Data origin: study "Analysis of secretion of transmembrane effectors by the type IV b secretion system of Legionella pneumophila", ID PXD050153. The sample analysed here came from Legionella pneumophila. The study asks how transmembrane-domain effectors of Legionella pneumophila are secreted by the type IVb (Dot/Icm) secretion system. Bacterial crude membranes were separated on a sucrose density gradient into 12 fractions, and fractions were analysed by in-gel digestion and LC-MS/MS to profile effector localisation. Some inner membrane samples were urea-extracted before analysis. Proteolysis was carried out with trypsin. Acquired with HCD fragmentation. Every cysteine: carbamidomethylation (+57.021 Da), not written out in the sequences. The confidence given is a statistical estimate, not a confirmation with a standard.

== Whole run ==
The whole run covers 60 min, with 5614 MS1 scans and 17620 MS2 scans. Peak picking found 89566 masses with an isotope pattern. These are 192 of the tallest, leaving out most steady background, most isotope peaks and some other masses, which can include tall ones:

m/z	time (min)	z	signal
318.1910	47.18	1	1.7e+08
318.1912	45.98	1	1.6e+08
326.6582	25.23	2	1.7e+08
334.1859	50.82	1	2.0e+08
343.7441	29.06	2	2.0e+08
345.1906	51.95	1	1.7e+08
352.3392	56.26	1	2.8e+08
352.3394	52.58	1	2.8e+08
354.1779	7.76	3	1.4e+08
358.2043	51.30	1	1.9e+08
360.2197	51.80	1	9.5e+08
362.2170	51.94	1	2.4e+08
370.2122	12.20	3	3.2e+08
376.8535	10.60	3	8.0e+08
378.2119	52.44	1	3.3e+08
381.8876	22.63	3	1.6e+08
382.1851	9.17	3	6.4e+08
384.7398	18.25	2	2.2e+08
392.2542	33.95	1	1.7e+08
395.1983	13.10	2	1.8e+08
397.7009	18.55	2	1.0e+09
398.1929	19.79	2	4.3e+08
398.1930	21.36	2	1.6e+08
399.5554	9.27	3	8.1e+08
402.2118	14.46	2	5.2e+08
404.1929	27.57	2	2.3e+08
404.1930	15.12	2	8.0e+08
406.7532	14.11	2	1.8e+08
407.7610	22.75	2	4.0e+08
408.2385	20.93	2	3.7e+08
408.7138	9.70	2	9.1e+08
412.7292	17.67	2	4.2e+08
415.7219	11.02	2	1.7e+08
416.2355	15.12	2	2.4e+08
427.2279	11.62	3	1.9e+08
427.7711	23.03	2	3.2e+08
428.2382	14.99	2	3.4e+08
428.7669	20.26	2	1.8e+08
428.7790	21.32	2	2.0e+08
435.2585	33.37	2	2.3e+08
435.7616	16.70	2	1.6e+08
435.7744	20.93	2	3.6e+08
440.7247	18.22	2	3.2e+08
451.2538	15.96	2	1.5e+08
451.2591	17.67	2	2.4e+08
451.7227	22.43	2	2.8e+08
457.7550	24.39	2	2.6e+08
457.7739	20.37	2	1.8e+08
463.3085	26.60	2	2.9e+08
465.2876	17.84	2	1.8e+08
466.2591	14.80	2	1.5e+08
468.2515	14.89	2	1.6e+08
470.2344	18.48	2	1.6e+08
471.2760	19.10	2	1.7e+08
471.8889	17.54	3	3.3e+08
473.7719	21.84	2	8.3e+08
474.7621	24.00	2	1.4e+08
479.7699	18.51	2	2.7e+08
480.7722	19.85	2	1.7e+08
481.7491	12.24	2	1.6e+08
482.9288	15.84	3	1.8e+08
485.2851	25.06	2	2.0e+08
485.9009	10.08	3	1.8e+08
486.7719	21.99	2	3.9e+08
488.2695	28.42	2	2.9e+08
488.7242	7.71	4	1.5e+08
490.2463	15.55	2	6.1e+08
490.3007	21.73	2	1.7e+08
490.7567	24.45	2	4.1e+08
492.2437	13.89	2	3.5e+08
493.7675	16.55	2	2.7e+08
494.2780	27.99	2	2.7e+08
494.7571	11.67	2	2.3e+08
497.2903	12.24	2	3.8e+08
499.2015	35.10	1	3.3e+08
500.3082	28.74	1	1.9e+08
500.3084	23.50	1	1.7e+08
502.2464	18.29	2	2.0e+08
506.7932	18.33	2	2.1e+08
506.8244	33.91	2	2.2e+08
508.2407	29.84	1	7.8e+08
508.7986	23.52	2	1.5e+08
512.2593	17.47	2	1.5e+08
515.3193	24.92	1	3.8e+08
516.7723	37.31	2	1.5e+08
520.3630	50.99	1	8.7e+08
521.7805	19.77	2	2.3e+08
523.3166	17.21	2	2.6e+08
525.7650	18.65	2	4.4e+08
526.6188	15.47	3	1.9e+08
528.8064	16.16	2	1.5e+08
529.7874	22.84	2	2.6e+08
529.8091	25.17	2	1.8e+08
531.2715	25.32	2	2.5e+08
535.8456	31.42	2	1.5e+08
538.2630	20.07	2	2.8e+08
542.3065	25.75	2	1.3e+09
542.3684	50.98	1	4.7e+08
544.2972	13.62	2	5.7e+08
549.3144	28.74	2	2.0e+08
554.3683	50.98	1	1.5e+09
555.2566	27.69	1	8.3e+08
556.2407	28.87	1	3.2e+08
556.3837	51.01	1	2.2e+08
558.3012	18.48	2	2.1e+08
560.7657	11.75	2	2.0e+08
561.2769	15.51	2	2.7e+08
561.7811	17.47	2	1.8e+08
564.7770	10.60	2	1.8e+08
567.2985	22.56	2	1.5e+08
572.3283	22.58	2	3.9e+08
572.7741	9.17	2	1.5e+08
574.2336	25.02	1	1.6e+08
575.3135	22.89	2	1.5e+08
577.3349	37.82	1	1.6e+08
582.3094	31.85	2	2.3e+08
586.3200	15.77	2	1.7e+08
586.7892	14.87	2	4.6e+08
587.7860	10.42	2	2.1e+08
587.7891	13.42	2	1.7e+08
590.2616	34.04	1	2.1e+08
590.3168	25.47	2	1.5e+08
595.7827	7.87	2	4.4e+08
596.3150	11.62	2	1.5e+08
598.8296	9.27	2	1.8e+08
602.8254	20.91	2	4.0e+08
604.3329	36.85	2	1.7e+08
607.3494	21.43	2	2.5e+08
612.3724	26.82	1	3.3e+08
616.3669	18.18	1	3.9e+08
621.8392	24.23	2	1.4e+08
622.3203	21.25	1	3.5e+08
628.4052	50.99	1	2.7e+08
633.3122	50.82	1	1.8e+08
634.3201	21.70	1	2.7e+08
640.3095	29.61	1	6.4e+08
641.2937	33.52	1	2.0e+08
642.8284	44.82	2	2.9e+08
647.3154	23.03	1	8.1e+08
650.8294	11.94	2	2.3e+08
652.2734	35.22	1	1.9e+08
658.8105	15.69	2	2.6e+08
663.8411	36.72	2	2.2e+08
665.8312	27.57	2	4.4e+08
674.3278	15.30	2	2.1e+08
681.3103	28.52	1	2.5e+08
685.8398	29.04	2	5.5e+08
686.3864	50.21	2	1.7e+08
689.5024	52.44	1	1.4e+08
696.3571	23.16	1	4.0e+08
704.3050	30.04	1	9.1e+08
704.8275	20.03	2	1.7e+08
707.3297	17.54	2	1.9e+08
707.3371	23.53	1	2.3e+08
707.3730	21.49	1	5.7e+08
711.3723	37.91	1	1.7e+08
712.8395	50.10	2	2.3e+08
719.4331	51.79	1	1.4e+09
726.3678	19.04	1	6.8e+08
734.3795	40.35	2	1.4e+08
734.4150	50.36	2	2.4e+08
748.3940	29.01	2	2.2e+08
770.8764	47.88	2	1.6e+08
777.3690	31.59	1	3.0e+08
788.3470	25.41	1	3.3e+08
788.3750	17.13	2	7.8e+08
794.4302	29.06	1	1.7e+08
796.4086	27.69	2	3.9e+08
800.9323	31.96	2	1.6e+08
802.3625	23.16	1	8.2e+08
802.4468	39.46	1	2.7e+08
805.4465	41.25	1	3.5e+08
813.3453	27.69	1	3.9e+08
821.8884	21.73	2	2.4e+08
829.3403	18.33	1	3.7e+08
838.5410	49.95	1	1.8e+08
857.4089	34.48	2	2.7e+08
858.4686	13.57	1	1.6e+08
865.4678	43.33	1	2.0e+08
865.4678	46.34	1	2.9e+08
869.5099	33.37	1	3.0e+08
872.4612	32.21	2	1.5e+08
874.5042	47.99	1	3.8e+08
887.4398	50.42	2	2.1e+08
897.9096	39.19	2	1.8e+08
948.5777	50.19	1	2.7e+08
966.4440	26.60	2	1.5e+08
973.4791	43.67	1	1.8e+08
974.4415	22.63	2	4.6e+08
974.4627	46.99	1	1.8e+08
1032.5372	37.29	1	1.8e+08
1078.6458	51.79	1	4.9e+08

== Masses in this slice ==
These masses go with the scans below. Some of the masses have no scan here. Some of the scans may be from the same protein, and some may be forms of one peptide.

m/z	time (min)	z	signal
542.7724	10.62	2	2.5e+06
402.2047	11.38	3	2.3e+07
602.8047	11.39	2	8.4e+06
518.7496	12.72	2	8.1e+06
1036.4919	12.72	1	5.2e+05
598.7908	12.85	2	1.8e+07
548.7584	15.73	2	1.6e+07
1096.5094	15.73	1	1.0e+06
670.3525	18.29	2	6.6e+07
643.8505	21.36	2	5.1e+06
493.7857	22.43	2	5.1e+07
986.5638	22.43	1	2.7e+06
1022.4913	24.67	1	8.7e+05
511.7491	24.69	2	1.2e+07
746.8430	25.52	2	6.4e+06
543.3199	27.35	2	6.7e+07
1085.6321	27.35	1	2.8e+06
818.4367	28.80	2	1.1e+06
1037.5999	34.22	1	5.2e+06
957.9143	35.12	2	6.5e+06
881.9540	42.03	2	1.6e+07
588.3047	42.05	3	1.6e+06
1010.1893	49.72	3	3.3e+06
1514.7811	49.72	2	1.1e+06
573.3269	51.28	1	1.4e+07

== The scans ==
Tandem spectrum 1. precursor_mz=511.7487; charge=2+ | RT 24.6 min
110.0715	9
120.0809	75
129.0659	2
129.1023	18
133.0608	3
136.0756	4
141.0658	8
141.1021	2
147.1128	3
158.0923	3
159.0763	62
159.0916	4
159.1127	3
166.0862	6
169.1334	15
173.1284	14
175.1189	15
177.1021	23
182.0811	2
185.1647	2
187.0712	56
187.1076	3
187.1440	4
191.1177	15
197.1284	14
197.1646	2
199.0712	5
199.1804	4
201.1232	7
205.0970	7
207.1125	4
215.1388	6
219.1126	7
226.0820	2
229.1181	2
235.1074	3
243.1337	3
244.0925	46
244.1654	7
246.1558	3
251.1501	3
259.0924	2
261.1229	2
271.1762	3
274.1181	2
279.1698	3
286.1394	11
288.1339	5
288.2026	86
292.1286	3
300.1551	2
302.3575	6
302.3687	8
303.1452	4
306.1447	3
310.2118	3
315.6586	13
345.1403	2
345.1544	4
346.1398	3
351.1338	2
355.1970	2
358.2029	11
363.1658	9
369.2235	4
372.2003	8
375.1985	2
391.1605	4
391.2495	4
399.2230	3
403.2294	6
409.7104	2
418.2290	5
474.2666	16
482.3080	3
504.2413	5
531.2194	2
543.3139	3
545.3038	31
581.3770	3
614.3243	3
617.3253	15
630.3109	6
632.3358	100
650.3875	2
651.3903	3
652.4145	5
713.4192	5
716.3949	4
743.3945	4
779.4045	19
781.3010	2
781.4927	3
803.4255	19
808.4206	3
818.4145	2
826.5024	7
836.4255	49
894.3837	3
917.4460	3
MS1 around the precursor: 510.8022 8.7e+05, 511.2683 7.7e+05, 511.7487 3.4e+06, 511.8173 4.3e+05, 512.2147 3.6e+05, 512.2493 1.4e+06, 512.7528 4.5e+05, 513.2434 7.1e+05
Peak labels:
* 175.1189 = y1 +R
* 288.2026 = y2 +L
* 403.2294 = y3 +D
* 474.2666 = y4 +A
* 545.3038 = y5 +A
* 632.3358 = y6 +S
* 779.4045 = y7 +F
* 836.4255 = y8 +G
* 187.0712 = b2 +DA
* 244.0925 = b3 +G
* 391.1605 = b4 +F
* 158.0923 = y1-NH3
* 271.1762 = y2-NH3
* 614.3243 = y6-H2O
* 818.4145 = y8-H2O
* 409.7104 = y8-H2O++
* 226.0820 = b3-H2O
* 531.2194 = b6-H2O
* 159.0763 = a2
* 363.1658 = a4
* 129.0659 = internal AG
* 177.1021 = internal GF-CO
* 201.1232 = internal DL-CO
* 205.0970 = internal GF
* 207.1125 = internal FS-CO
* 229.1181 = internal DL
* 235.1074 = internal FS
* 274.1181 = internal GFS-H2O
* 288.1339 = internal FSA-H2O
* 292.1286 = internal GFS
* 300.1551 = internal ADL
* 306.1447 = internal FSA
* 345.1403 = internal SAAD
* 120.0809 = Imm-F
Proposed peptide: DAGFSAADLR (99%)
Source protein: IcmE protein (icmE, O53087)

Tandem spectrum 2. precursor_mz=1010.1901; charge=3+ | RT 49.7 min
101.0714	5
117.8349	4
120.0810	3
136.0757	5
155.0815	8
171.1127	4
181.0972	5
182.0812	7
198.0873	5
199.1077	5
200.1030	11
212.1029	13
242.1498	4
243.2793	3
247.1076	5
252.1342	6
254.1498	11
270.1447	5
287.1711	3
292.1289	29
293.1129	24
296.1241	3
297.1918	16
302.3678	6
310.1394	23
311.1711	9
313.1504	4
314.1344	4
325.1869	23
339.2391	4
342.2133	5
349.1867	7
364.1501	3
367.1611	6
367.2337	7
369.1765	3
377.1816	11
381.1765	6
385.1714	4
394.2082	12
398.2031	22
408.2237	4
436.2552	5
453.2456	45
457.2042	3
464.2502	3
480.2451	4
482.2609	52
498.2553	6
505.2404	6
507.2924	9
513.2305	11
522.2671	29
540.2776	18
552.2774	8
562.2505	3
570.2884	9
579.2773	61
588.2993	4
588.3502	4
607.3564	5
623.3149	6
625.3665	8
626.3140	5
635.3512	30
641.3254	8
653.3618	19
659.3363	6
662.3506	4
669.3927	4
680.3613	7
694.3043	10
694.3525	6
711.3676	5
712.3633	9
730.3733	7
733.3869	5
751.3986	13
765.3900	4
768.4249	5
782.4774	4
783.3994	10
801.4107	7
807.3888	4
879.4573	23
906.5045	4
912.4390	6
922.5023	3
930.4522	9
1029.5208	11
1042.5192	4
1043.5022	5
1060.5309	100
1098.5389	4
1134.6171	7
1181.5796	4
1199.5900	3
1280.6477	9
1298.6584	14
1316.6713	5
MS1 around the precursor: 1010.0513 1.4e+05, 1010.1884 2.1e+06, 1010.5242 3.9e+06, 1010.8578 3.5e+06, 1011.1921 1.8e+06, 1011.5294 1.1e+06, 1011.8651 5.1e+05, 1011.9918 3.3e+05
Peak labels:
* 182.0812 = y1 +Y
* 310.1394 = y2 +Q
* 381.1765 = y3 +A
* 579.2773 = y5 +PT
* 694.3043 = y6 +D
* 807.3888 = y7 +L
* 1060.5309 = y10 +PGV
* 588.2993 = b7
* 659.3363 = b8 +A
* 730.3733 = b9 +A
* 801.4107 = b10 +A
* 930.4522 = b11 +E
* 1029.5208 = b12 +V
* 1316.6713 = b15 +STV
* 292.1289 = y2-H2O
* 293.1129 = y2-NH3
* 364.1501 = y3-NH3
* 562.2505 = y5-NH3
* 1042.5192 = y10-H2O
* 1043.5022 = y10-NH3
* 212.1029 = b3-H2O
* 313.1504 = b4-H2O
* 457.2042 = b6-H2O
* 570.2884 = b7-H2O
* 641.3254 = b8-H2O
* 712.3633 = b9-H2O
* 783.3994 = b10-H2O
* 912.4390 = b11-H2O
* 1098.5389 = b13-H2O
* 1199.5900 = b14-H2O
* 1298.6584 = b15-H2O
* 101.0714 = a2
* 252.1342 = internal PTA-H2O
* 254.1498 = internal VPG
* 270.1447 = internal PTA
* 296.1241 = internal DPT-H2O
* 311.1711 = internal VPGG
* 314.1344 = internal DPT
* 325.1869 = internal PGGI
* 367.2337 = internal IPGV
* 385.1714 = internal DPTA
* 398.2031 = internal PTAQ
* 453.2456 = internal PGGIQ
* 482.2609 = internal PGVLD
* 540.2776 = internal PGGIQS
* 136.0757 = Imm-Y
Proposed peptide: GATTGSIAAAEVSTVPGGIQSIPGVLDPTAQY (90%)
Source protein: IcmE protein (icmE, O53087)

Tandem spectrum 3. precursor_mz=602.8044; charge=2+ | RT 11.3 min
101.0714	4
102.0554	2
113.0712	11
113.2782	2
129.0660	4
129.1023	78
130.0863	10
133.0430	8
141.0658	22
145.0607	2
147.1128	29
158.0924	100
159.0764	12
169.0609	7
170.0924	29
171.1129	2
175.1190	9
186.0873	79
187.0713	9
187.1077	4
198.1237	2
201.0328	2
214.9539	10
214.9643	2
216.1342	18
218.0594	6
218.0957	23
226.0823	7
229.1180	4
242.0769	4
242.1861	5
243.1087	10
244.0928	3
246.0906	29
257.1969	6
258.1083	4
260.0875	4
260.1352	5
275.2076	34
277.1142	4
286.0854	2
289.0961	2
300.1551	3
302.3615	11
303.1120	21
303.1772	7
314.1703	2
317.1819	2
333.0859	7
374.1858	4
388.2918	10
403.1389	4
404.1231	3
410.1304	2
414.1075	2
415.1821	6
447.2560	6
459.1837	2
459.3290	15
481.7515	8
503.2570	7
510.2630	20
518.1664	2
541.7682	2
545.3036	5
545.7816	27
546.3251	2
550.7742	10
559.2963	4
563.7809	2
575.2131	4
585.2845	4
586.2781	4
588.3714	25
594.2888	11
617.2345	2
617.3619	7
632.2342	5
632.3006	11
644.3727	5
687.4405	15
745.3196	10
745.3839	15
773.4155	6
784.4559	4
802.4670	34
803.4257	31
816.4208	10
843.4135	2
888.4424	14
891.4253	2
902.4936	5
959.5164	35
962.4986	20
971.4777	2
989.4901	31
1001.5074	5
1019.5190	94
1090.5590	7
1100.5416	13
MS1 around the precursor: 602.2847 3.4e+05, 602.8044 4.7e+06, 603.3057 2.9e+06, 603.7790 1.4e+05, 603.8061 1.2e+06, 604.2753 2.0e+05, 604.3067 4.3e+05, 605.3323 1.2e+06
Peak labels:
* 147.1128 = y1 +K
* 275.2076 = y2 +K
* 388.2918 = y3 +L
* 459.3290 = y4 +A
* 588.3714 = y5 +E
* 687.4405 = y6 +V
* 802.4670 = y7 +D
* 962.4986 = y8 +C
* 481.7515 = y8++
* 1019.5190 = y9 +G
* 510.2630 = y9++
* 1090.5590 = y10 +A
* 545.7816 = y10++
* 186.0873 = b2 +NA
* 243.1087 = b3 +G
* 403.1389 = b4 +C
* 518.1664 = b5 +D
* 617.2345 = b6 +V
* 129.1023 = y1-H2O
* 130.0863 = y1-NH3
* 257.1969 = y2-H2O
* 784.4559 = y7-H2O
* 1001.5074 = y9-H2O
* 169.0609 = b2-NH3
* 226.0823 = b3-NH3
* 158.0924 = a2
* 594.2888 = parent-NH3++
* 101.0714 = internal AG-CO
* 129.0660 = internal AG
* 218.0594 = internal GC
* 229.1180 = internal VE
* 242.1861 = internal LK
* 289.0961 = internal AGC
* 300.1551 = internal VEA
* 314.1703 = internal EAL
* 333.0859 = internal GCD
* 404.1231 = internal AGCD
* 415.1821 = internal DVEA
* 102.0554 = Imm-E
* 133.0430 = Imm-C(cam)
Proposed peptide: NAGCDVEALKK (99%)
Source protein: IcmE protein (icmE, O53087)

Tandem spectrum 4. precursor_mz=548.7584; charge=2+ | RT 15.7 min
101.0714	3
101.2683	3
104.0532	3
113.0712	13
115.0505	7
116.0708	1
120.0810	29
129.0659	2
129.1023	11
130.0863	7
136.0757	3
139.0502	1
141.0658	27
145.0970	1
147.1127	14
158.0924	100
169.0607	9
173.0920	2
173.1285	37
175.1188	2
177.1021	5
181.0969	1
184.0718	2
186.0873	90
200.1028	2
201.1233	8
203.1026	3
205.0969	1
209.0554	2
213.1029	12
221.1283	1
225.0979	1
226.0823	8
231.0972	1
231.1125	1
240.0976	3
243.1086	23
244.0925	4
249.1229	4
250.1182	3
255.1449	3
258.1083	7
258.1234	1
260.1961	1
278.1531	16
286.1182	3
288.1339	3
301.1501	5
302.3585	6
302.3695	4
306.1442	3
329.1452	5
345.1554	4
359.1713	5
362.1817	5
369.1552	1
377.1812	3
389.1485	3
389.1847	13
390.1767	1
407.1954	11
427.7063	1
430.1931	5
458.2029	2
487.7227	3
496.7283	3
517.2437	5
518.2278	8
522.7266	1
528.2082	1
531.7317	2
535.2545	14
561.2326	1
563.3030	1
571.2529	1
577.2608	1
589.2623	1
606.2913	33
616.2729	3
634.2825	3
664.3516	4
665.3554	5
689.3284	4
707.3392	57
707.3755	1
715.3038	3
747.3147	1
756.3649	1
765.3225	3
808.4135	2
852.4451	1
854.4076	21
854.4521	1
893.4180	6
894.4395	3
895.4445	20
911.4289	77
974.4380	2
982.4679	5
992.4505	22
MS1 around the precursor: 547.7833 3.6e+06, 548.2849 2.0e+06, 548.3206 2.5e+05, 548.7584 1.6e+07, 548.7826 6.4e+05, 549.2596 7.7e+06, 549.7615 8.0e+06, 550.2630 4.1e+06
Peak labels:
* 147.1127 = y1 +K
* 278.1531 = y2 +M
* 407.1954 = y3 +E
* 535.2545 = y4 +Q
* 606.2913 = y5 +A
* 707.3392 = y6 +T
* 854.4076 = y7 +F
* 427.7063 = y7++
* 911.4289 = y8 +G
* 982.4679 = y9 +A
* 186.0873 = b2 +NA
* 243.1086 = b3 +G
* 390.1767 = b4 +F
* 129.1023 = y1-H2O
* 130.0863 = y1-NH3
* 389.1847 = y3-H2O
* 517.2437 = y4-H2O
* 518.2278 = y4-NH3
* 589.2623 = y5-NH3
* 689.3284 = y6-H2O
* 893.4180 = y8-H2O
* 169.0607 = b2-NH3
* 225.0979 = b3-H2O
* 226.0823 = b3-NH3
* 158.0924 = a2
* 362.1817 = a4
* 129.0659 = internal AG
* 145.0970 = internal TA-CO
* 173.0920 = internal TA
* 177.1021 = internal GF-CO
* 200.1028 = internal AQ
* 205.0969 = internal GF
* 221.1283 = internal FT-CO
* 231.1125 = internal FT-H2O
* 240.0976 = internal QE-H2O
* 249.1229 = internal FT
* 258.1083 = internal QE
* 288.1339 = internal GFT-H2O
* 301.1501 = internal TAQ
* 306.1442 = internal GFT
* 329.1452 = internal AQE
* 377.1812 = internal AGFT
* 389.1485 = internal QEM
* 430.1931 = internal TAQE
* 101.0714 = Imm-Q
* 104.0532 = Imm-M
* 120.0810 = Imm-F
Proposed peptide: NAGFTAQEMK (99%)
Source protein: IcmE protein (icmE, O53087)

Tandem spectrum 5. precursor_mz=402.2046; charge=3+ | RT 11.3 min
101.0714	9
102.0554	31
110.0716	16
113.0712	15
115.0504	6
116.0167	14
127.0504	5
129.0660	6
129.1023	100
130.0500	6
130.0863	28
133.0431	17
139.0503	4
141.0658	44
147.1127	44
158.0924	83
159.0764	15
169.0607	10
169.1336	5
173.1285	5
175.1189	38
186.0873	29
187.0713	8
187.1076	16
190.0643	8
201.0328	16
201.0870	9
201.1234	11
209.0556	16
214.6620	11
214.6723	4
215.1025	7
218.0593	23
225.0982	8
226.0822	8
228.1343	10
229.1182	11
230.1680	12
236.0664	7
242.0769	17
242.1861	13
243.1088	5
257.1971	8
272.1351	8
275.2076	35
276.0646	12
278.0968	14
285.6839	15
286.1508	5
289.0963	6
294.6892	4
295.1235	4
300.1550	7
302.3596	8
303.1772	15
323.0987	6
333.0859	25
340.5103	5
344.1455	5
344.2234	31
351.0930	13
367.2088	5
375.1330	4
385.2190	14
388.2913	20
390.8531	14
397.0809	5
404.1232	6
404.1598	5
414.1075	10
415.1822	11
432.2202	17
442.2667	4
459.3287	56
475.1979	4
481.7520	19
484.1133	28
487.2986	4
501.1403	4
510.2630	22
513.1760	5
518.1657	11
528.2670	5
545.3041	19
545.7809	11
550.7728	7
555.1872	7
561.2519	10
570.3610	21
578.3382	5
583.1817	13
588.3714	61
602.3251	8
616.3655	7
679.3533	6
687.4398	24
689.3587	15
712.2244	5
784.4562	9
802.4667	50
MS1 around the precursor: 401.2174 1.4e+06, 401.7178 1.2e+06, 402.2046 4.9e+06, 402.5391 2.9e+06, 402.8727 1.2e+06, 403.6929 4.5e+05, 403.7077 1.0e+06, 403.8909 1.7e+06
Same neutral mass as scan 3, in a different charge state and at about the same time. Recurring here: that scan's y3, y4, y5, y6, y7, y8++, y9++ and y10++.
Peak labels:
* 147.1127 = y1 +K
* 275.2076 = y2 +K
* 388.2913 = y3 +L
* 459.3287 = y4 +A
* 230.1680 = y4++
* 588.3714 = y5 +E
* 294.6892 = y5++
* 687.4398 = y6 +V
* 344.2234 = y6++
* 802.4667 = y7 +D
* 481.7520 = y8++ +C
* 510.2630 = y9++ +G
* 340.5103 = y9+++
* 545.7809 = y10++ +A
* 186.0873 = b2 +NA
* 243.1088 = b3 +G
* 518.1657 = b5 +CD
* 129.1023 = y1-H2O
* 130.0863 = y1-NH3
* 257.1971 = y2-H2O
* 570.3610 = y5-H2O
* 285.6839 = y5-H2O++
* 784.4562 = y7-H2O
* 169.0607 = b2-NH3
* 225.0982 = b3-H2O
* 226.0822 = b3-NH3
* 501.1403 = b5-NH3
* 158.0924 = a2
* 101.0714 = internal AG-CO
* 129.0660 = internal AG
* 187.1076 = internal DV-CO
* 190.0643 = internal GC-CO
* 201.0870 = internal EA
* 201.1234 = internal VE-CO
* 215.1025 = internal DV
* 218.0593 = internal GC
* 229.1182 = internal VE
* 242.1861 = internal LK
* 276.0646 = internal CD
* 289.0963 = internal AGC
* 300.1550 = internal VEA
* 333.0859 = internal GCD
* 344.1455 = internal DVE
* 375.1330 = internal CDV
* 404.1232 = internal AGCD
* 415.1822 = internal DVEA
* 442.2667 = internal EALK
* 102.0554 = Imm-E
* 133.0431 = Imm-C(cam)
Proposed peptide: NAGCDVEALKK (99%)
Source protein: IcmE protein (icmE, O53087)

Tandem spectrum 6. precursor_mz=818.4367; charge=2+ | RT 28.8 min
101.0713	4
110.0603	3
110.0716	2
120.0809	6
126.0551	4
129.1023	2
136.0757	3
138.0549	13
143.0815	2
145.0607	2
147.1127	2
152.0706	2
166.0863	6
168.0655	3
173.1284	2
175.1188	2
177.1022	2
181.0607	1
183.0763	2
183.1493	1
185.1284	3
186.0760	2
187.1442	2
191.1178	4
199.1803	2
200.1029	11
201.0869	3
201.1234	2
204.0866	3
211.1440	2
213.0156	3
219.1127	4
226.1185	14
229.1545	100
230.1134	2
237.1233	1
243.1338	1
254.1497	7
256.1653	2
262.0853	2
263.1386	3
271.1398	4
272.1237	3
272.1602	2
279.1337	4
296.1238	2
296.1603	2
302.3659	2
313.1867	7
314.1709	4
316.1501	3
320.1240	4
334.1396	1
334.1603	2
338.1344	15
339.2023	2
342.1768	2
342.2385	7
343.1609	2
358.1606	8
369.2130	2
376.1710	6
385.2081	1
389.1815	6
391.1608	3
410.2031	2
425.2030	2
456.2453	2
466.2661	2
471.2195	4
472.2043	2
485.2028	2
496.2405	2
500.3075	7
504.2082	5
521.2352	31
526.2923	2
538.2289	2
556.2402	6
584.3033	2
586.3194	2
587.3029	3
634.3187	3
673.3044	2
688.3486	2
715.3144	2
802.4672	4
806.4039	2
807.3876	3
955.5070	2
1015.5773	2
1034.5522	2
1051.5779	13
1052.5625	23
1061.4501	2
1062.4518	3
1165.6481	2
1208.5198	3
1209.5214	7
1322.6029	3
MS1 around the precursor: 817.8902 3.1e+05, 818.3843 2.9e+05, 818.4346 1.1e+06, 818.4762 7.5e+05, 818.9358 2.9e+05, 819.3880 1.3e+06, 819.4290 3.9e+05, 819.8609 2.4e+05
Peak labels:
* 147.1127 = y1 +K
* 587.3029 = y5
* 688.3486 = y6 +T
* 955.5070 = y9 +PGI
* 1052.5625 = y10 +P
* 1165.6481 = y11 +L
* 143.0815 = b2 +AA
* 271.1398 = b3 +Q
* 342.1768 = b4 +A
* 471.2195 = b5 +E
* 584.3033 = b6 +L
* 129.1023 = y1-H2O
* 229.1545 = y2-NH3
* 1034.5522 = y10-H2O
* 254.1497 = internal GIT-H2O
* 272.1602 = internal GIT
* 296.1603 = internal AEL-H2O
* 314.1709 = internal AEL
* 369.2130 = internal PGIT
* 466.2661 = internal PPGIT
* 101.0713 = Imm-Q
Proposed peptide: AAQAELPPGITPQ[Deamidated]DVK (85%)
Source protein: IcmE protein (icmE, O53087)

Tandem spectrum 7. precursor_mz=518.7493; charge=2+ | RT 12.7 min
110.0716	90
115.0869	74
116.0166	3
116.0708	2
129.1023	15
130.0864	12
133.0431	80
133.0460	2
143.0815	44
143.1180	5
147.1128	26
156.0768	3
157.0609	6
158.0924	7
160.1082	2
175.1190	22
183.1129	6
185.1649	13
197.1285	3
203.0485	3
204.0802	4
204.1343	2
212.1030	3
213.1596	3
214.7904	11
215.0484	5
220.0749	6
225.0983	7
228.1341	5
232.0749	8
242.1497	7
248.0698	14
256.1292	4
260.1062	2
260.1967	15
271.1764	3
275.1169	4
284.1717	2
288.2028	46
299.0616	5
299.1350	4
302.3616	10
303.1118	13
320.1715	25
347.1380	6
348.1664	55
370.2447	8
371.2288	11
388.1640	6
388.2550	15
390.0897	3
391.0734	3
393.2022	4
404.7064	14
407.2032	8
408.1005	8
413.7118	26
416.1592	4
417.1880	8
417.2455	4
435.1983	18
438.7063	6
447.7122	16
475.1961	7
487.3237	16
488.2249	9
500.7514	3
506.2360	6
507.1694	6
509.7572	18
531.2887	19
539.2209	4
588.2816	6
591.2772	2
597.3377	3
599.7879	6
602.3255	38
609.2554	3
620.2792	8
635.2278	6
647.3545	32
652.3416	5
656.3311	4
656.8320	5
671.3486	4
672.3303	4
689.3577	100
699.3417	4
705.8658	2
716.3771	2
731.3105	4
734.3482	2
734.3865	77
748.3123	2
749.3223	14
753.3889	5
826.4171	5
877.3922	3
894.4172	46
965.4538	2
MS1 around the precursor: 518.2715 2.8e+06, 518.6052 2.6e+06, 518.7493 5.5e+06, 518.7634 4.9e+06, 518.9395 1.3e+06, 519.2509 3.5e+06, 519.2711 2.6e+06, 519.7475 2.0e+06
Peak labels:
* 147.1128 = y1 +K
* 260.1967 = y2 +L
* 388.2550 = y3 +Q
* 487.3237 = y4 +V
* 647.3545 = y5 +C
* 734.3865 = y6 +S
* 894.4172 = y7 +C
* 447.7122 = y7++
* 965.4538 = y8 +A
* 143.0815 = b2 +AA
* 303.1118 = b3 +C
* 129.1023 = y1-H2O
* 130.0864 = y1-NH3
* 370.2447 = y3-H2O
* 371.2288 = y3-NH3
* 716.3771 = y6-H2O
* 877.3922 = y7-NH3
* 438.7063 = y7-H2O++
* 115.0869 = a2
* 275.1169 = a3
* 347.1380 = internal SCV
* 388.1640 = internal CVQ
* 390.0897 = internal CSC-H2O
* 408.1005 = internal CSC
* 475.1961 = internal SCVQ
* 507.1694 = internal CSCV
* 133.0431 = Imm-C(cam)
Proposed peptide: AACSCVQLK (99%)
Source protein: IcmE protein (icmE, O53087)

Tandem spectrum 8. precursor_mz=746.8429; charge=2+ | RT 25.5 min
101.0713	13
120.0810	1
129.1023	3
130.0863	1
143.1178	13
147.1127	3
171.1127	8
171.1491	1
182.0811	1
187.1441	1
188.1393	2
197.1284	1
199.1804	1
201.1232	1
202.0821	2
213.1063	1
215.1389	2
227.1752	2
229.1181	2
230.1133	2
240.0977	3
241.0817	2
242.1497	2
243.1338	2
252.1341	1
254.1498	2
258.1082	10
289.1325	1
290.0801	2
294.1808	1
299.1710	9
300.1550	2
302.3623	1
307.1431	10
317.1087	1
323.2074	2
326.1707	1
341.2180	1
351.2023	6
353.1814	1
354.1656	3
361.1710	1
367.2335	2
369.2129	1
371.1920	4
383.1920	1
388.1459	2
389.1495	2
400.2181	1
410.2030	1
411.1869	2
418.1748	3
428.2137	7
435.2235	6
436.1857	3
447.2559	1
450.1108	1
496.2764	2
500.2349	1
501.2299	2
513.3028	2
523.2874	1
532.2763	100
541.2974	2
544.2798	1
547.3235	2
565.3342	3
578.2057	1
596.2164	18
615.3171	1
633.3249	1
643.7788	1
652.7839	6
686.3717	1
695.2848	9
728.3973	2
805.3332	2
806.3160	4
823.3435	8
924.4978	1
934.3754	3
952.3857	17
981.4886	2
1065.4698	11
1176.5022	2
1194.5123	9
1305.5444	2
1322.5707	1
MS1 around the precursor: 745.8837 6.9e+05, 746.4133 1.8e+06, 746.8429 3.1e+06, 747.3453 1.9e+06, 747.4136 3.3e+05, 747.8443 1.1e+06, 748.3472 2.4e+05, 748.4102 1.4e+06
Peak labels:
* 147.1127 = y1 +K
* 307.1431 = y2 +C
* 436.1857 = y3 +E
* 596.2164 = y4 +C
* 695.2848 = y5 +V
* 823.3435 = y6 +Q
* 952.3857 = y7 +E
* 1065.4698 = y8 +L
* 1194.5123 = y9 +E
* 1322.5707 = y10 +Q
* 171.1127 = b2 +GL
* 299.1710 = b3 +Q
* 428.2137 = b4 +E
* 541.2974 = b5 +L
* 129.1023 = y1-H2O
* 130.0863 = y1-NH3
* 289.1325 = y2-H2O
* 418.1748 = y3-H2O
* 578.2057 = y4-H2O
* 805.3332 = y6-H2O
* 806.3160 = y6-NH3
* 934.3754 = y7-H2O
* 1176.5022 = y9-H2O
* 1305.5444 = y10-NH3
* 652.7839 = y10-H2O++
* 410.2030 = b4-H2O
* 411.1869 = b4-NH3
* 523.2874 = b5-H2O
* 143.1178 = a2
* 400.2181 = a4
* 513.3028 = a5
* 215.1389 = internal EL-CO
* 230.1133 = internal QE-CO
* 240.0977 = internal QE-H2O
* 242.1497 = internal LQ
* 243.1338 = internal EL
* 258.1082 = internal QE
* 290.0801 = internal CE
* 353.1814 = internal LQE-H2O
* 371.1920 = internal LQE
* 389.1495 = internal VCE
* 450.1108 = internal CEC
* 500.2349 = internal QELE
* 101.0713 = Imm-Q
Proposed peptide: GLQELEQVCECK (99%)
Source protein: IcmE protein (icmE, O53087)

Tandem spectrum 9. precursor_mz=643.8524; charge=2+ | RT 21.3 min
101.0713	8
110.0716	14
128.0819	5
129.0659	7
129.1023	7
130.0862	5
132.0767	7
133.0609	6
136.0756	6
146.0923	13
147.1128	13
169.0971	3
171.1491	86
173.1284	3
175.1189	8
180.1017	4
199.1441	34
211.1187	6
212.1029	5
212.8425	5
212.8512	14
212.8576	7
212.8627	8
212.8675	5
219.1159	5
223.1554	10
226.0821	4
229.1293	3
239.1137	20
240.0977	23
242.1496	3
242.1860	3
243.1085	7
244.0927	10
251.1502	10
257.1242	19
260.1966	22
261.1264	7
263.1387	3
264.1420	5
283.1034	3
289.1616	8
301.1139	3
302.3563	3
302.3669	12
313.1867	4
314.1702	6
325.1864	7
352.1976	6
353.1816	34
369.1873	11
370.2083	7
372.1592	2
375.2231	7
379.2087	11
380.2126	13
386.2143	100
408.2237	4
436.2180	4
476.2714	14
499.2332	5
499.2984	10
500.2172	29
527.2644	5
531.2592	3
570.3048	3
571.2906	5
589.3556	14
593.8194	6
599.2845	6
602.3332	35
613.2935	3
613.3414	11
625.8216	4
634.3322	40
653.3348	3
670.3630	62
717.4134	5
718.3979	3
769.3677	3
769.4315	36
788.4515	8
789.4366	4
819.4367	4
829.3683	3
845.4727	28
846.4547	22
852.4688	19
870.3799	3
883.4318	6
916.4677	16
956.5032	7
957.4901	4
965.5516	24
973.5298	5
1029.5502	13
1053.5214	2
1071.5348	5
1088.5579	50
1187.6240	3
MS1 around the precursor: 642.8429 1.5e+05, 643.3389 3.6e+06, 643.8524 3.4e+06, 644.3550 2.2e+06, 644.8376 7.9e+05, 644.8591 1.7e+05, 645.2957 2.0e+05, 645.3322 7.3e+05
Peak labels:
* 147.1128 = y1 +K
* 260.1966 = y2 +L
* 375.2231 = y3 +D
* 476.2714 = y4 +T
* 589.3556 = y5 +L
* 717.4134 = y6 +Q
* 788.4515 = y7 +A
* 845.4727 = y8 +G
* 973.5298 = y9 +Q
* 1088.5579 = y10 +N[Deamidated]
* 1187.6240 = y11 +V
* 199.1441 = b2 +VV
* 314.1702 = b3 +N[Deamidated]
* 129.1023 = y1-H2O
* 130.0862 = y1-NH3
* 242.1860 = y2-H2O
* 386.2143 = y7-NH3++
* 956.5032 = y9-NH3
* 1071.5348 = y10-NH3
* 171.1491 = a2
* 257.1242 = internal QGA
* 301.1139 = internal N[Deamidated]QG
* 313.1867 = internal AQL
* 370.2083 = internal GAQL
* 101.0713 = Imm-Q
Proposed peptide: VVN[Deamidated]QGAQLTDLK (75%); alternatively VVNQ[Deamidated]GAQLTDLK (15%); alternatively VVNQGAQ[Deamidated]LTDLK (5%)
Positional isomers that this scan does not fully resolve.
Source protein: IcmE protein (icmE, O53087)

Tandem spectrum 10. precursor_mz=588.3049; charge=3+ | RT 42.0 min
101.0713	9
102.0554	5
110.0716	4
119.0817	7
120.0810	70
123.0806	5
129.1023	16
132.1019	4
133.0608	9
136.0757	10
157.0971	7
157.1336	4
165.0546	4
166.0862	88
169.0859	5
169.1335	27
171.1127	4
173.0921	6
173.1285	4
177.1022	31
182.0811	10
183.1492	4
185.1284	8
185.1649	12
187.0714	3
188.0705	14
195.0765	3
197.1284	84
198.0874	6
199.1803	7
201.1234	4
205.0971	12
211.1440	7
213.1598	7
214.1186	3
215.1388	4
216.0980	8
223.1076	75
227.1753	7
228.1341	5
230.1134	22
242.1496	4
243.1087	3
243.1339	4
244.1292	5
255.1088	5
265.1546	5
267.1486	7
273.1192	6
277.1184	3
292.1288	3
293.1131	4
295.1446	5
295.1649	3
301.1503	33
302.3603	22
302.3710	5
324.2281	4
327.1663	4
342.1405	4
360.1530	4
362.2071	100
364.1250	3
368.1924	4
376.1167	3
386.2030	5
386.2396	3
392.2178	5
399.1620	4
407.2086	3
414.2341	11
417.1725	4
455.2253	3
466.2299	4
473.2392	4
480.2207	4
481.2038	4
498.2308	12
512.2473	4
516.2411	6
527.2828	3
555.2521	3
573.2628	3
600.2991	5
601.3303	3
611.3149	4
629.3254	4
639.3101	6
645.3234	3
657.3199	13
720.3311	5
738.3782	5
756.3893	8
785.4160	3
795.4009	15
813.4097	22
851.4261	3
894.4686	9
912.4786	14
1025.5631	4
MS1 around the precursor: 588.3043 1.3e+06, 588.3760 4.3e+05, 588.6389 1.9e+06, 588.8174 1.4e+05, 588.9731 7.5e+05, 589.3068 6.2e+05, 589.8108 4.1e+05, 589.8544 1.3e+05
Peak labels:
* 166.0862 = y1 +F
* 223.1076 = y2 +G
* 466.2299 = y5 +SGV
* 851.4261 = y9
* 230.1134 = b2 +TQ
* 301.1503 = b3 +A
* 414.2341 = b4 +L
* 600.2991 = b6 +GE
* 657.3199 = b7 +G
* 756.3893 = b8 +V
* 813.4097 = b9 +G
* 912.4786 = b10 +V
* 1025.5631 = b11 +I
* 205.0971 = y2-H2O
* 720.3311 = y8-H2O
* 639.3101 = b7-H2O
* 738.3782 = b8-H2O
* 795.4009 = b9-H2O
* 894.4686 = b10-H2O
* 386.2396 = a4
* 629.3254 = a7
* 785.4160 = a9
* 214.1186 = internal GVG
* 242.1496 = internal ALG
* 244.1292 = internal SGV
* 255.1088 = internal GSQ-H2O
* 273.1192 = internal GSQ
* 360.1530 = internal GSQS
* 386.2030 = internal IGSQ
* 101.0713 = Imm-Q
* 102.0554 = Imm-E
* 120.0810 = Imm-F
Proposed peptide: TQALGEGVGVIGSQSGVGF (99%)
Source protein: IcmE protein (icmE, O53087)

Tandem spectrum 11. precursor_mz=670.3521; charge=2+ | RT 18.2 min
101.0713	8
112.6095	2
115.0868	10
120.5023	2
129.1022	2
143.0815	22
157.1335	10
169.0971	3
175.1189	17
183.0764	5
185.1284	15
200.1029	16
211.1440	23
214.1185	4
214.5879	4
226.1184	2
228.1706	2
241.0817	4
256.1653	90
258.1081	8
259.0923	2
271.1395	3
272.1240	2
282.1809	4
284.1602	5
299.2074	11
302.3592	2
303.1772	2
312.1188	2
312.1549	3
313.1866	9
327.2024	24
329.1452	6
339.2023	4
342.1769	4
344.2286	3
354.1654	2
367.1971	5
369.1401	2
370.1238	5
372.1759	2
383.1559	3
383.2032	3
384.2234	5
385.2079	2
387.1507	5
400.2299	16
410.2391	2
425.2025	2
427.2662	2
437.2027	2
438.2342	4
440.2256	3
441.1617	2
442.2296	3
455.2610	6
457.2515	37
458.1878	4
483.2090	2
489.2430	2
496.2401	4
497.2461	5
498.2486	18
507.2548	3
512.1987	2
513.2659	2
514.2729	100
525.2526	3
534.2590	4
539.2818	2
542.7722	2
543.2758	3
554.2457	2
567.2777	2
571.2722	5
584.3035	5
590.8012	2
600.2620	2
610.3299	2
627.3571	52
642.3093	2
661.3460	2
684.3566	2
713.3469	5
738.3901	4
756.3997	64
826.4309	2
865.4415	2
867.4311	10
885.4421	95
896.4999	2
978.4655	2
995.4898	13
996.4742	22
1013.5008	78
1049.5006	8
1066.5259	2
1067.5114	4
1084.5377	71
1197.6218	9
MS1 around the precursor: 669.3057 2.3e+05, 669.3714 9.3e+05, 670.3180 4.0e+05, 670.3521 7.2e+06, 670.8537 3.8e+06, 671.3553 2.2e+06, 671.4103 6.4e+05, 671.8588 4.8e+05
Peak labels:
* 175.1189 = y1 +R
* 303.1772 = y2 +Q
* 400.2299 = y3 +P
* 457.2515 = y4 +G
* 514.2729 = y5 +G
* 627.3571 = y6 +L
* 756.3997 = y7 +E
* 885.4421 = y8 +E
* 1013.5008 = y9 +Q
* 507.2548 = y9++
* 1084.5377 = y10 +A
* 542.7722 = y10++
* 1197.6218 = y11 +L
* 143.0815 = b2 +AA
* 256.1653 = b3 +L
* 327.2024 = b4 +A
* 455.2610 = b5 +Q
* 584.3035 = b6 +E
* 713.3469 = b7 +E
* 826.4309 = b8 +L
* 383.2032 = y3-NH3
* 440.2256 = y4-NH3
* 497.2461 = y5-NH3
* 610.3299 = y6-NH3
* 738.3901 = y7-H2O
* 867.4311 = y8-H2O
* 995.4898 = y9-H2O
* 996.4742 = y9-NH3
* 498.2486 = y9-H2O++
* 1066.5259 = y10-H2O
* 1067.5114 = y10-NH3
* 534.2590 = y10-NH3++
* 590.8012 = y11-NH3++
* 438.2342 = b5-NH3
* 567.2777 = b6-NH3
* 865.4415 = b9-H2O
* 115.0868 = a2
* 228.1706 = a3
* 299.2074 = a4
* 427.2662 = a5
* 661.3460 = parent-H2O++
* 157.1335 = internal AL-CO
* 185.1284 = internal AL
* 200.1029 = internal AQ
* 226.1184 = internal PQ
* 241.0817 = internal EE-H2O
* 258.1081 = internal QE
* 259.0923 = internal EE
* 313.1866 = internal LAQ
* 329.1452 = internal AQE
* 354.1654 = internal EEL-H2O
* 369.1401 = internal QEE-H2O
* 372.1759 = internal EEL
* 384.2234 = internal ALAQ
* 387.1507 = internal QEE
* 442.2296 = internal LAQE
* 458.1878 = internal AQEE
* 101.0713 = Imm-Q
Proposed peptide: AALAQEELGGPQR (99%)
Source protein: IcmE protein (icmE, O53087)

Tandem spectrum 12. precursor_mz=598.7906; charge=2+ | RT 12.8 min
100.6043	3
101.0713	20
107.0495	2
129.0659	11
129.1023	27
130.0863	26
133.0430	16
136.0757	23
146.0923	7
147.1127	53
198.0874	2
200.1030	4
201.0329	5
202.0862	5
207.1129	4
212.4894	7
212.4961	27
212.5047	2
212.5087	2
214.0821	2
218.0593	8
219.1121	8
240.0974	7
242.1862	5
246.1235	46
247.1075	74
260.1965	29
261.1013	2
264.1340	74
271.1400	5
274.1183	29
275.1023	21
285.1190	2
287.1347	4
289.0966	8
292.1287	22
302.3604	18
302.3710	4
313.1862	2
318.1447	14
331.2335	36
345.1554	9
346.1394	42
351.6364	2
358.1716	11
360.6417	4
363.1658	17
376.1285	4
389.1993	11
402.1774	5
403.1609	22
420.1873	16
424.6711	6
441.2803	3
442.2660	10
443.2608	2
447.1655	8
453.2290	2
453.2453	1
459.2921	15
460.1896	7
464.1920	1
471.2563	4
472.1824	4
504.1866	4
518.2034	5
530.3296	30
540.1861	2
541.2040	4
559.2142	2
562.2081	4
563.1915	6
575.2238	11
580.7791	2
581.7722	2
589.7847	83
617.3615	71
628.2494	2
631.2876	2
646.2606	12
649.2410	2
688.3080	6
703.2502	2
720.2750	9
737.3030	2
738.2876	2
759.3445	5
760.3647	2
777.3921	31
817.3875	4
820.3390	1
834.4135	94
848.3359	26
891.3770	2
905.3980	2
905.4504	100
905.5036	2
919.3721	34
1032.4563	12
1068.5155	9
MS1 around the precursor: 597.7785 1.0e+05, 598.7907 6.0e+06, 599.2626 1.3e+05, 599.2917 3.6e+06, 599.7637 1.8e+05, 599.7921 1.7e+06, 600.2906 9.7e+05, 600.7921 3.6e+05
Peak labels:
* 147.1127 = y1 +K
* 260.1965 = y2 +L
* 331.2335 = y3 +A
* 459.2921 = y4 +Q
* 530.3296 = y5 +A
* 617.3615 = y6 +S
* 777.3921 = y7 +C
* 389.1993 = y7++
* 834.4135 = y8 +G
* 905.4504 = y9 +A
* 453.2290 = y9++
* 1068.5155 = y10 +Y
* 292.1287 = b2 +QY
* 363.1658 = b3 +A
* 420.1873 = b4 +G
* 738.2876 = b7 +CSA
* 129.1023 = y1-H2O
* 130.0863 = y1-NH3
* 242.1862 = y2-H2O
* 441.2803 = y4-H2O
* 442.2660 = y4-NH3
* 760.3647 = y7-NH3
* 817.3875 = y8-NH3
* 274.1183 = b2-H2O
* 275.1023 = b2-NH3
* 345.1554 = b3-H2O
* 346.1394 = b3-NH3
* 402.1774 = b4-H2O
* 403.1609 = b4-NH3
* 562.2081 = b5-H2O
* 563.1915 = b5-NH3
* 649.2410 = b6-H2O
* 720.2750 = b7-H2O
* 848.3359 = b8-H2O
* 919.3721 = b9-H2O
* 1032.4563 = b10-H2O
* 101.0713 = a1
* 264.1340 = a2
* 589.7847 = parent-H2O++
* 129.0659 = internal AG
* 200.1030 = internal AQ
* 218.0593 = internal GC
* 271.1400 = internal AQA
* 287.1347 = internal SAQ
* 289.0966 = internal AGC
* 313.1862 = internal QAL
* 358.1716 = internal SAQA
* 376.1285 = internal AGCS
* 447.1655 = internal CSAQ
* 133.0430 = Imm-C(cam)
* 136.0757 = Imm-Y
Proposed peptide: QYAGCSAQALK (99%)
Source protein: IcmE protein (icmE, O53087)

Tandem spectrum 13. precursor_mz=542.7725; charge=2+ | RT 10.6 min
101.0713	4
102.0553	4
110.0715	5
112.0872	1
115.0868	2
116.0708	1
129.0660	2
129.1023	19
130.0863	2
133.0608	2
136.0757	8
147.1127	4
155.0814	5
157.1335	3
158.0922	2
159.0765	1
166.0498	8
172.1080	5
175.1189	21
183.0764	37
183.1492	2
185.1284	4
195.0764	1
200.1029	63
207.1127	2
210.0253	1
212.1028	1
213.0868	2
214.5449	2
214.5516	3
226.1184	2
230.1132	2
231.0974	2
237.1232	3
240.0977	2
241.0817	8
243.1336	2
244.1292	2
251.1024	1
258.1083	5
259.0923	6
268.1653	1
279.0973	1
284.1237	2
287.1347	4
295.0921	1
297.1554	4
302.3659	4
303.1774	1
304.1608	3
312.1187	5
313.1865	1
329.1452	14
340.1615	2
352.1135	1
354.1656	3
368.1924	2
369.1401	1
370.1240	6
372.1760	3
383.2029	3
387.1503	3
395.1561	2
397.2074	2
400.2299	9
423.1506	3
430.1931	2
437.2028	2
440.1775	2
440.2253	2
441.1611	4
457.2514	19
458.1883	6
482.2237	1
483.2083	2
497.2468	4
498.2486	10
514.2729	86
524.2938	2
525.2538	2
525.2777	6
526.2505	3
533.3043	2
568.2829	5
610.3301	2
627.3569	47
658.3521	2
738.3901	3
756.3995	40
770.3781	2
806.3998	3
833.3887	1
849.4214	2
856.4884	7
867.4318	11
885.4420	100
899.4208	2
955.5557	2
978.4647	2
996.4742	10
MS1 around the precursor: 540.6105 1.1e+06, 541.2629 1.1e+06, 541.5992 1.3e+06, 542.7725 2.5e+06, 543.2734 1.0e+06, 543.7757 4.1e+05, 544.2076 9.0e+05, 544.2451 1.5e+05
Compared with scan 11, this peptide measures about 255.16 Da lighter. The peaks in common include that scan's y1, y2, y3, y4, y5, y6, y7 and y8. Shifted by that mass: that scan's b5 to 200.1029 (b2 here), b6 to 329.1452 (b3 here), b7 to 458.1883 (b4 here).
Peak labels:
* 175.1189 = y1 +R
* 303.1774 = y2 +Q
* 400.2299 = y3 +P
* 457.2514 = y4 +G
* 514.2729 = y5 +G
* 627.3569 = y6 +L
* 756.3995 = y7 +E
* 885.4420 = y8 +E
* 200.1029 = b2 +AQ
* 329.1452 = b3 +E
* 458.1883 = b4 +E
* 158.0922 = y1-NH3
* 383.2029 = y3-NH3
* 440.2253 = y4-NH3
* 497.2468 = y5-NH3
* 610.3301 = y6-NH3
* 738.3901 = y7-H2O
* 867.4318 = y8-H2O
* 996.4742 = y9-NH3
* 498.2486 = y9-H2O++
* 183.0764 = b2-NH3
* 312.1187 = b3-NH3
* 440.1775 = b4-H2O
* 441.1611 = b4-NH3
* 172.1080 = a2
* 430.1931 = a4
* 155.0814 = internal GP
* 212.1028 = internal GGP
* 226.1184 = internal PQ
* 230.1132 = internal QE-CO
* 231.0974 = internal EE-CO
* 240.0977 = internal QE-H2O
* 241.0817 = internal EE-H2O
* 243.1336 = internal EL
* 258.1083 = internal QE
* 259.0923 = internal EE
* 340.1615 = internal GGPQ
* 354.1656 = internal EEL-H2O
* 369.1401 = internal QEE-H2O
* 372.1760 = internal EEL
* 387.1503 = internal QEE
* 101.0713 = Imm-Q
* 102.0553 = Imm-E
* 112.0872 = Imm-R-NH3
Proposed peptide: AQEELGGPQR (99%)
Source protein: IcmE protein (icmE, O53087)

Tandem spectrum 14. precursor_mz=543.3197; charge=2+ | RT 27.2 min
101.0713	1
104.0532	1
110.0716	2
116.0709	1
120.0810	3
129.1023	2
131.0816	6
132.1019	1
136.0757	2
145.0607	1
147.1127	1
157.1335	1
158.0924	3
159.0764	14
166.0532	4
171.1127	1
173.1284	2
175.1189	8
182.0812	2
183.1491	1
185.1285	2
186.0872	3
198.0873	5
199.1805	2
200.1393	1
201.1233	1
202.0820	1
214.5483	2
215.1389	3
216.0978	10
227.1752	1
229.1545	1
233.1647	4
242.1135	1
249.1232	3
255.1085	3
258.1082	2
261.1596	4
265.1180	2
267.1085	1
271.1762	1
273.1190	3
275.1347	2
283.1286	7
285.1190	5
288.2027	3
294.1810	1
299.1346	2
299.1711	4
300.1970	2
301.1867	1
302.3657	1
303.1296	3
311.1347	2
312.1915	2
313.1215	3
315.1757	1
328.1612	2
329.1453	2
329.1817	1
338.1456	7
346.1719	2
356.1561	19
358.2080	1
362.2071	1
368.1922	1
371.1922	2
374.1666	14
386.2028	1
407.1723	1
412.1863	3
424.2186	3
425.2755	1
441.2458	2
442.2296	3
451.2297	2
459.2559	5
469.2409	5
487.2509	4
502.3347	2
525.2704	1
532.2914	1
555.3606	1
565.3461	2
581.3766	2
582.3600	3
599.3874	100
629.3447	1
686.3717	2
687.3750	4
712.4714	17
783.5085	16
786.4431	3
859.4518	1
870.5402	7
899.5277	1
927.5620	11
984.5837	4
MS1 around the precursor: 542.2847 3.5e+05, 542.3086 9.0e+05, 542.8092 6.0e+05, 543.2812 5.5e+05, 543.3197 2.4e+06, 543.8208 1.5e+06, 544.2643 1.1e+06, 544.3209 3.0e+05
Peak labels:
* 175.1189 = y1 +R
* 288.2027 = y2 +I
* 502.3347 = y4 +TI
* 599.3874 = y5 +P
* 300.1970 = y5++
* 712.4714 = y6 +I
* 783.5085 = y7 +A
* 870.5402 = y8 +S
* 927.5620 = y9 +G
* 984.5837 = y10 +G
* 159.0764 = b2 +TG
* 216.0978 = b3 +G
* 303.1296 = b4 +S
* 374.1666 = b5 +A
* 487.2509 = b6 +I
* 158.0924 = y1-NH3
* 271.1762 = y2-NH3
* 581.3766 = y5-H2O
* 582.3600 = y5-NH3
* 198.0873 = b3-H2O
* 285.1190 = b4-H2O
* 356.1561 = b5-H2O
* 469.2409 = b6-H2O
* 131.0816 = a2
* 275.1347 = a4
* 346.1719 = a5
* 459.2559 = a6
* 145.0607 = internal GS
* 157.1335 = internal AI-CO
* 185.1285 = internal AI
* 199.1805 = internal II-CO
* 202.0820 = internal GGS
* 215.1389 = internal TI
* 227.1752 = internal II
* 273.1190 = internal GGSA
* 294.1810 = internal IPT-H2O
* 312.1915 = internal IPT
* 329.1817 = internal GSAI
* 425.2755 = internal IPTI
Proposed peptide: TGGSAIPTIIR (99%)
Source protein: IcmE protein (icmE, O53087)

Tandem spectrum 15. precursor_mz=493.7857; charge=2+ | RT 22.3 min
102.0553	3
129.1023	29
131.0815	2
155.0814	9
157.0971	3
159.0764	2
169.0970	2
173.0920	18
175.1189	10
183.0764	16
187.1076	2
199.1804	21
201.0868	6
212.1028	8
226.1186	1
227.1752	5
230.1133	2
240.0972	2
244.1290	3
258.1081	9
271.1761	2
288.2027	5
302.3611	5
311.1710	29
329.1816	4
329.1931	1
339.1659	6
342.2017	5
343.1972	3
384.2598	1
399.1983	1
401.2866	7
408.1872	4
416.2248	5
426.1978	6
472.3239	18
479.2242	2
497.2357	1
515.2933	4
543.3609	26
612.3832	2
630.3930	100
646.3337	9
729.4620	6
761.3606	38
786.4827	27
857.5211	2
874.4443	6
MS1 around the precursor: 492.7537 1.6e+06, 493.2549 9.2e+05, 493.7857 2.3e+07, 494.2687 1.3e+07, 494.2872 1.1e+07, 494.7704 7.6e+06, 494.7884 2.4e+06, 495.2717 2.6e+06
Peak labels:
* 175.1189 = y1 +R
* 288.2027 = y2 +I
* 401.2866 = y3 +L
* 472.3239 = y4 +A
* 543.3609 = y5 +A
* 630.3930 = y6 +S
* 729.4620 = y7 +V
* 786.4827 = y8 +G
* 857.5211 = y9 +A
* 201.0868 = b2 +EA
* 258.1081 = b3 +G
* 271.1761 = y2-NH3
* 384.2598 = y3-NH3
* 612.3832 = y6-H2O
* 183.0764 = b2-H2O
* 240.0972 = b3-H2O
* 339.1659 = b4-H2O
* 426.1978 = b5-H2O
* 497.2357 = b6-H2O
* 102.0553 = a1
* 173.0920 = a2
* 230.1133 = a3
* 129.1023 = internal GV-CO
* 131.0815 = internal SA-CO
* 157.0971 = internal GV
* 159.0764 = internal SA
* 169.0970 = internal VS-H2O
* 187.1076 = internal VS
* 199.1804 = internal LI-CO
* 226.1186 = internal GVS-H2O
* 227.1752 = internal LI
* 244.1290 = internal GVS
* 329.1816 = internal VSAA
* 343.1972 = internal SAAL
Proposed peptide: EAGVSAALIR (99%)
Source protein: IcmE protein (icmE, O53087)

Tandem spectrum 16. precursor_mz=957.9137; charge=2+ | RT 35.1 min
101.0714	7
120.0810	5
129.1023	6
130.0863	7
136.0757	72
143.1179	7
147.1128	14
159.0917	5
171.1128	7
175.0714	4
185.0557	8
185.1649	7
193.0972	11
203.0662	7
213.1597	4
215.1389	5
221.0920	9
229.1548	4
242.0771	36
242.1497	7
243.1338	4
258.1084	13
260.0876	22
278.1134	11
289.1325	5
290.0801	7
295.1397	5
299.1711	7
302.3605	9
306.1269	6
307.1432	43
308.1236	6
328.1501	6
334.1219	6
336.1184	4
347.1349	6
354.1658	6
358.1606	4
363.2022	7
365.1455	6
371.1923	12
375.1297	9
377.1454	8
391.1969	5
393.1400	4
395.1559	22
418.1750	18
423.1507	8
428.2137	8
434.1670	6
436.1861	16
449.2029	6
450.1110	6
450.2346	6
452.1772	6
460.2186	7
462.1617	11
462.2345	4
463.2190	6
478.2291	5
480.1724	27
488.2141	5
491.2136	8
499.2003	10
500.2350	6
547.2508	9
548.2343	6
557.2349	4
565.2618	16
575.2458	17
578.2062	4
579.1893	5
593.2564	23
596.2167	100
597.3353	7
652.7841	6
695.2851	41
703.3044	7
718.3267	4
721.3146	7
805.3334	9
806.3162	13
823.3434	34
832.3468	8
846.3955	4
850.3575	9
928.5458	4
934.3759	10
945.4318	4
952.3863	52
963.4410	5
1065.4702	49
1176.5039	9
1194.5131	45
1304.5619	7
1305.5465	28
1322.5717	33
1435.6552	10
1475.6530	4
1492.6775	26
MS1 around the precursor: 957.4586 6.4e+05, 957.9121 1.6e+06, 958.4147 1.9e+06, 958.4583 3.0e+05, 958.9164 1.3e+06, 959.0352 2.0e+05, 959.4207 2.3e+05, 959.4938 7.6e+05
Compared with scan 8, this peptide measures about 422.14 Da heavier. The peaks in common include that scan's y3, y4, y5, y6, y7, y8, y9 and y10. Moved by the same mass: scan 8's b2 to 593.2564 (b6 here), b3 to 721.3146 (b7 here), b4 to 850.3575 (b8 here), b5 to 963.4410 (b9 here).
Peak labels:
* 147.1128 = y1 +K
* 307.1432 = y2 +C
* 436.1861 = y3 +E
* 596.2167 = y4 +C
* 695.2851 = y5 +V
* 823.3434 = y6 +Q
* 952.3863 = y7 +E
* 1065.4702 = y8 +L
* 1194.5131 = y9 +E
* 1322.5717 = y10 +Q
* 1435.6552 = y11 +L
* 718.3267 = y11++
* 1492.6775 = y12 +G
* 203.0662 = b2 +DS
* 260.0876 = b3 +G
* 423.1507 = b4 +Y
* 480.1724 = b5 +G
* 593.2564 = b6 +L
* 721.3146 = b7 +Q
* 850.3575 = b8 +E
* 963.4410 = b9 +L
* 129.1023 = y1-H2O
* 130.0863 = y1-NH3
* 289.1325 = y2-H2O
* 418.1750 = y3-H2O
* 578.2062 = y4-H2O
* 579.1893 = y4-NH3
* 805.3334 = y6-H2O
* 806.3162 = y6-NH3
* 934.3759 = y7-H2O
* 1176.5039 = y9-H2O
* 1304.5619 = y10-H2O
* 1305.5465 = y10-NH3
* 652.7841 = y10-H2O++
* 1475.6530 = y12-NH3
* 185.0557 = b2-H2O
* 242.0771 = b3-H2O
* 462.1617 = b5-H2O
* 575.2458 = b6-H2O
* 703.3044 = b7-H2O
* 832.3468 = b8-H2O
* 945.4318 = b9-H2O
* 175.0714 = a2
* 395.1559 = a4
* 452.1772 = a5
* 565.2618 = a6
* 143.1179 = internal GL-CO
* 171.1128 = internal GL
* 193.0972 = internal GY-CO
* 215.1389 = internal EL-CO
* 221.0920 = internal GY
* 242.1497 = internal LQ
* 243.1338 = internal EL
* 258.1084 = internal QE
* 278.1134 = internal GYG
* 290.0801 = internal CE
* 299.1711 = internal GLQ
* 308.1236 = internal SGY
* 365.1455 = internal SGYG
* 371.1923 = internal LQE
* 391.1969 = internal GYGL
* 428.2137 = internal GLQE
* 450.1110 = internal CEC
* 462.2345 = internal YGLQ
* 500.2350 = internal QELE
* 101.0714 = Imm-Q
* 136.0757 = Imm-Y
Proposed peptide: DSGYGLQELEQVCECK (99%)
Source protein: IcmE protein (icmE, O53087)

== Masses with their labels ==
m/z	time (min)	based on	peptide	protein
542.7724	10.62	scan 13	AQEELGGPQR	icmE
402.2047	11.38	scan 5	NAGCDVEALKK	icmE
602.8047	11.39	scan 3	NAGCDVEALKK	icmE
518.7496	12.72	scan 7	AACSCVQLK	icmE
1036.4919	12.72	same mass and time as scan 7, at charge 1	AACSCVQLK	icmE
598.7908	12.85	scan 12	QYAGCSAQALK	icmE
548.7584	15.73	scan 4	NAGFTAQEMK	icmE
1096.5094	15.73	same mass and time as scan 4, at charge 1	NAGFTAQEMK	icmE
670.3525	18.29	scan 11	AALAQEELGGPQR	icmE
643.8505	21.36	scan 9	VVN[Deamidated]QGAQLTDLK (site uncertain)	icmE
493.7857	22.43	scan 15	EAGVSAALIR	icmE
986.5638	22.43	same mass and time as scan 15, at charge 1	EAGVSAALIR	icmE
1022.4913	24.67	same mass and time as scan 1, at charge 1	DAGFSAADLR	icmE
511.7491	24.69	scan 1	DAGFSAADLR	icmE
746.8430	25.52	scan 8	GLQELEQVCECK	icmE
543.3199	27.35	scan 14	TGGSAIPTIIR	icmE
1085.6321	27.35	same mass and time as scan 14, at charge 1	TGGSAIPTIIR	icmE
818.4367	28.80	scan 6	AAQAELPPGITPQ[Deamidated]DVK	icmE
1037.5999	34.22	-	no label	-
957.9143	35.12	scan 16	DSGYGLQELEQVCECK	icmE
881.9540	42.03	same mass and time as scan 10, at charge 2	TQALGEGVGVIGSQSGVGF	icmE
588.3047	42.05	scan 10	TQALGEGVGVIGSQSGVGF	icmE
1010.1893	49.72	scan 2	GATTGSIAAAEVSTVPGGIQSIPGVLDPTAQY	icmE
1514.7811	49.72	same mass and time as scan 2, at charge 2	GATTGSIAAAEVSTVPGGIQSIPGVLDPTAQY	icmE
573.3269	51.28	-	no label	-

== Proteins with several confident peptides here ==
- Scans 1, 2, 3, 4, 5, 6, 7, 8, 9, 10, 11, 12, 13, 14, 15 and 16: 15 peptides of IcmE protein (icmE, O53087). These scans cover residues 41-72, 90-132, 152-188, 222-231, 311-320, 361-387 and 390-410 of its 1048 residues.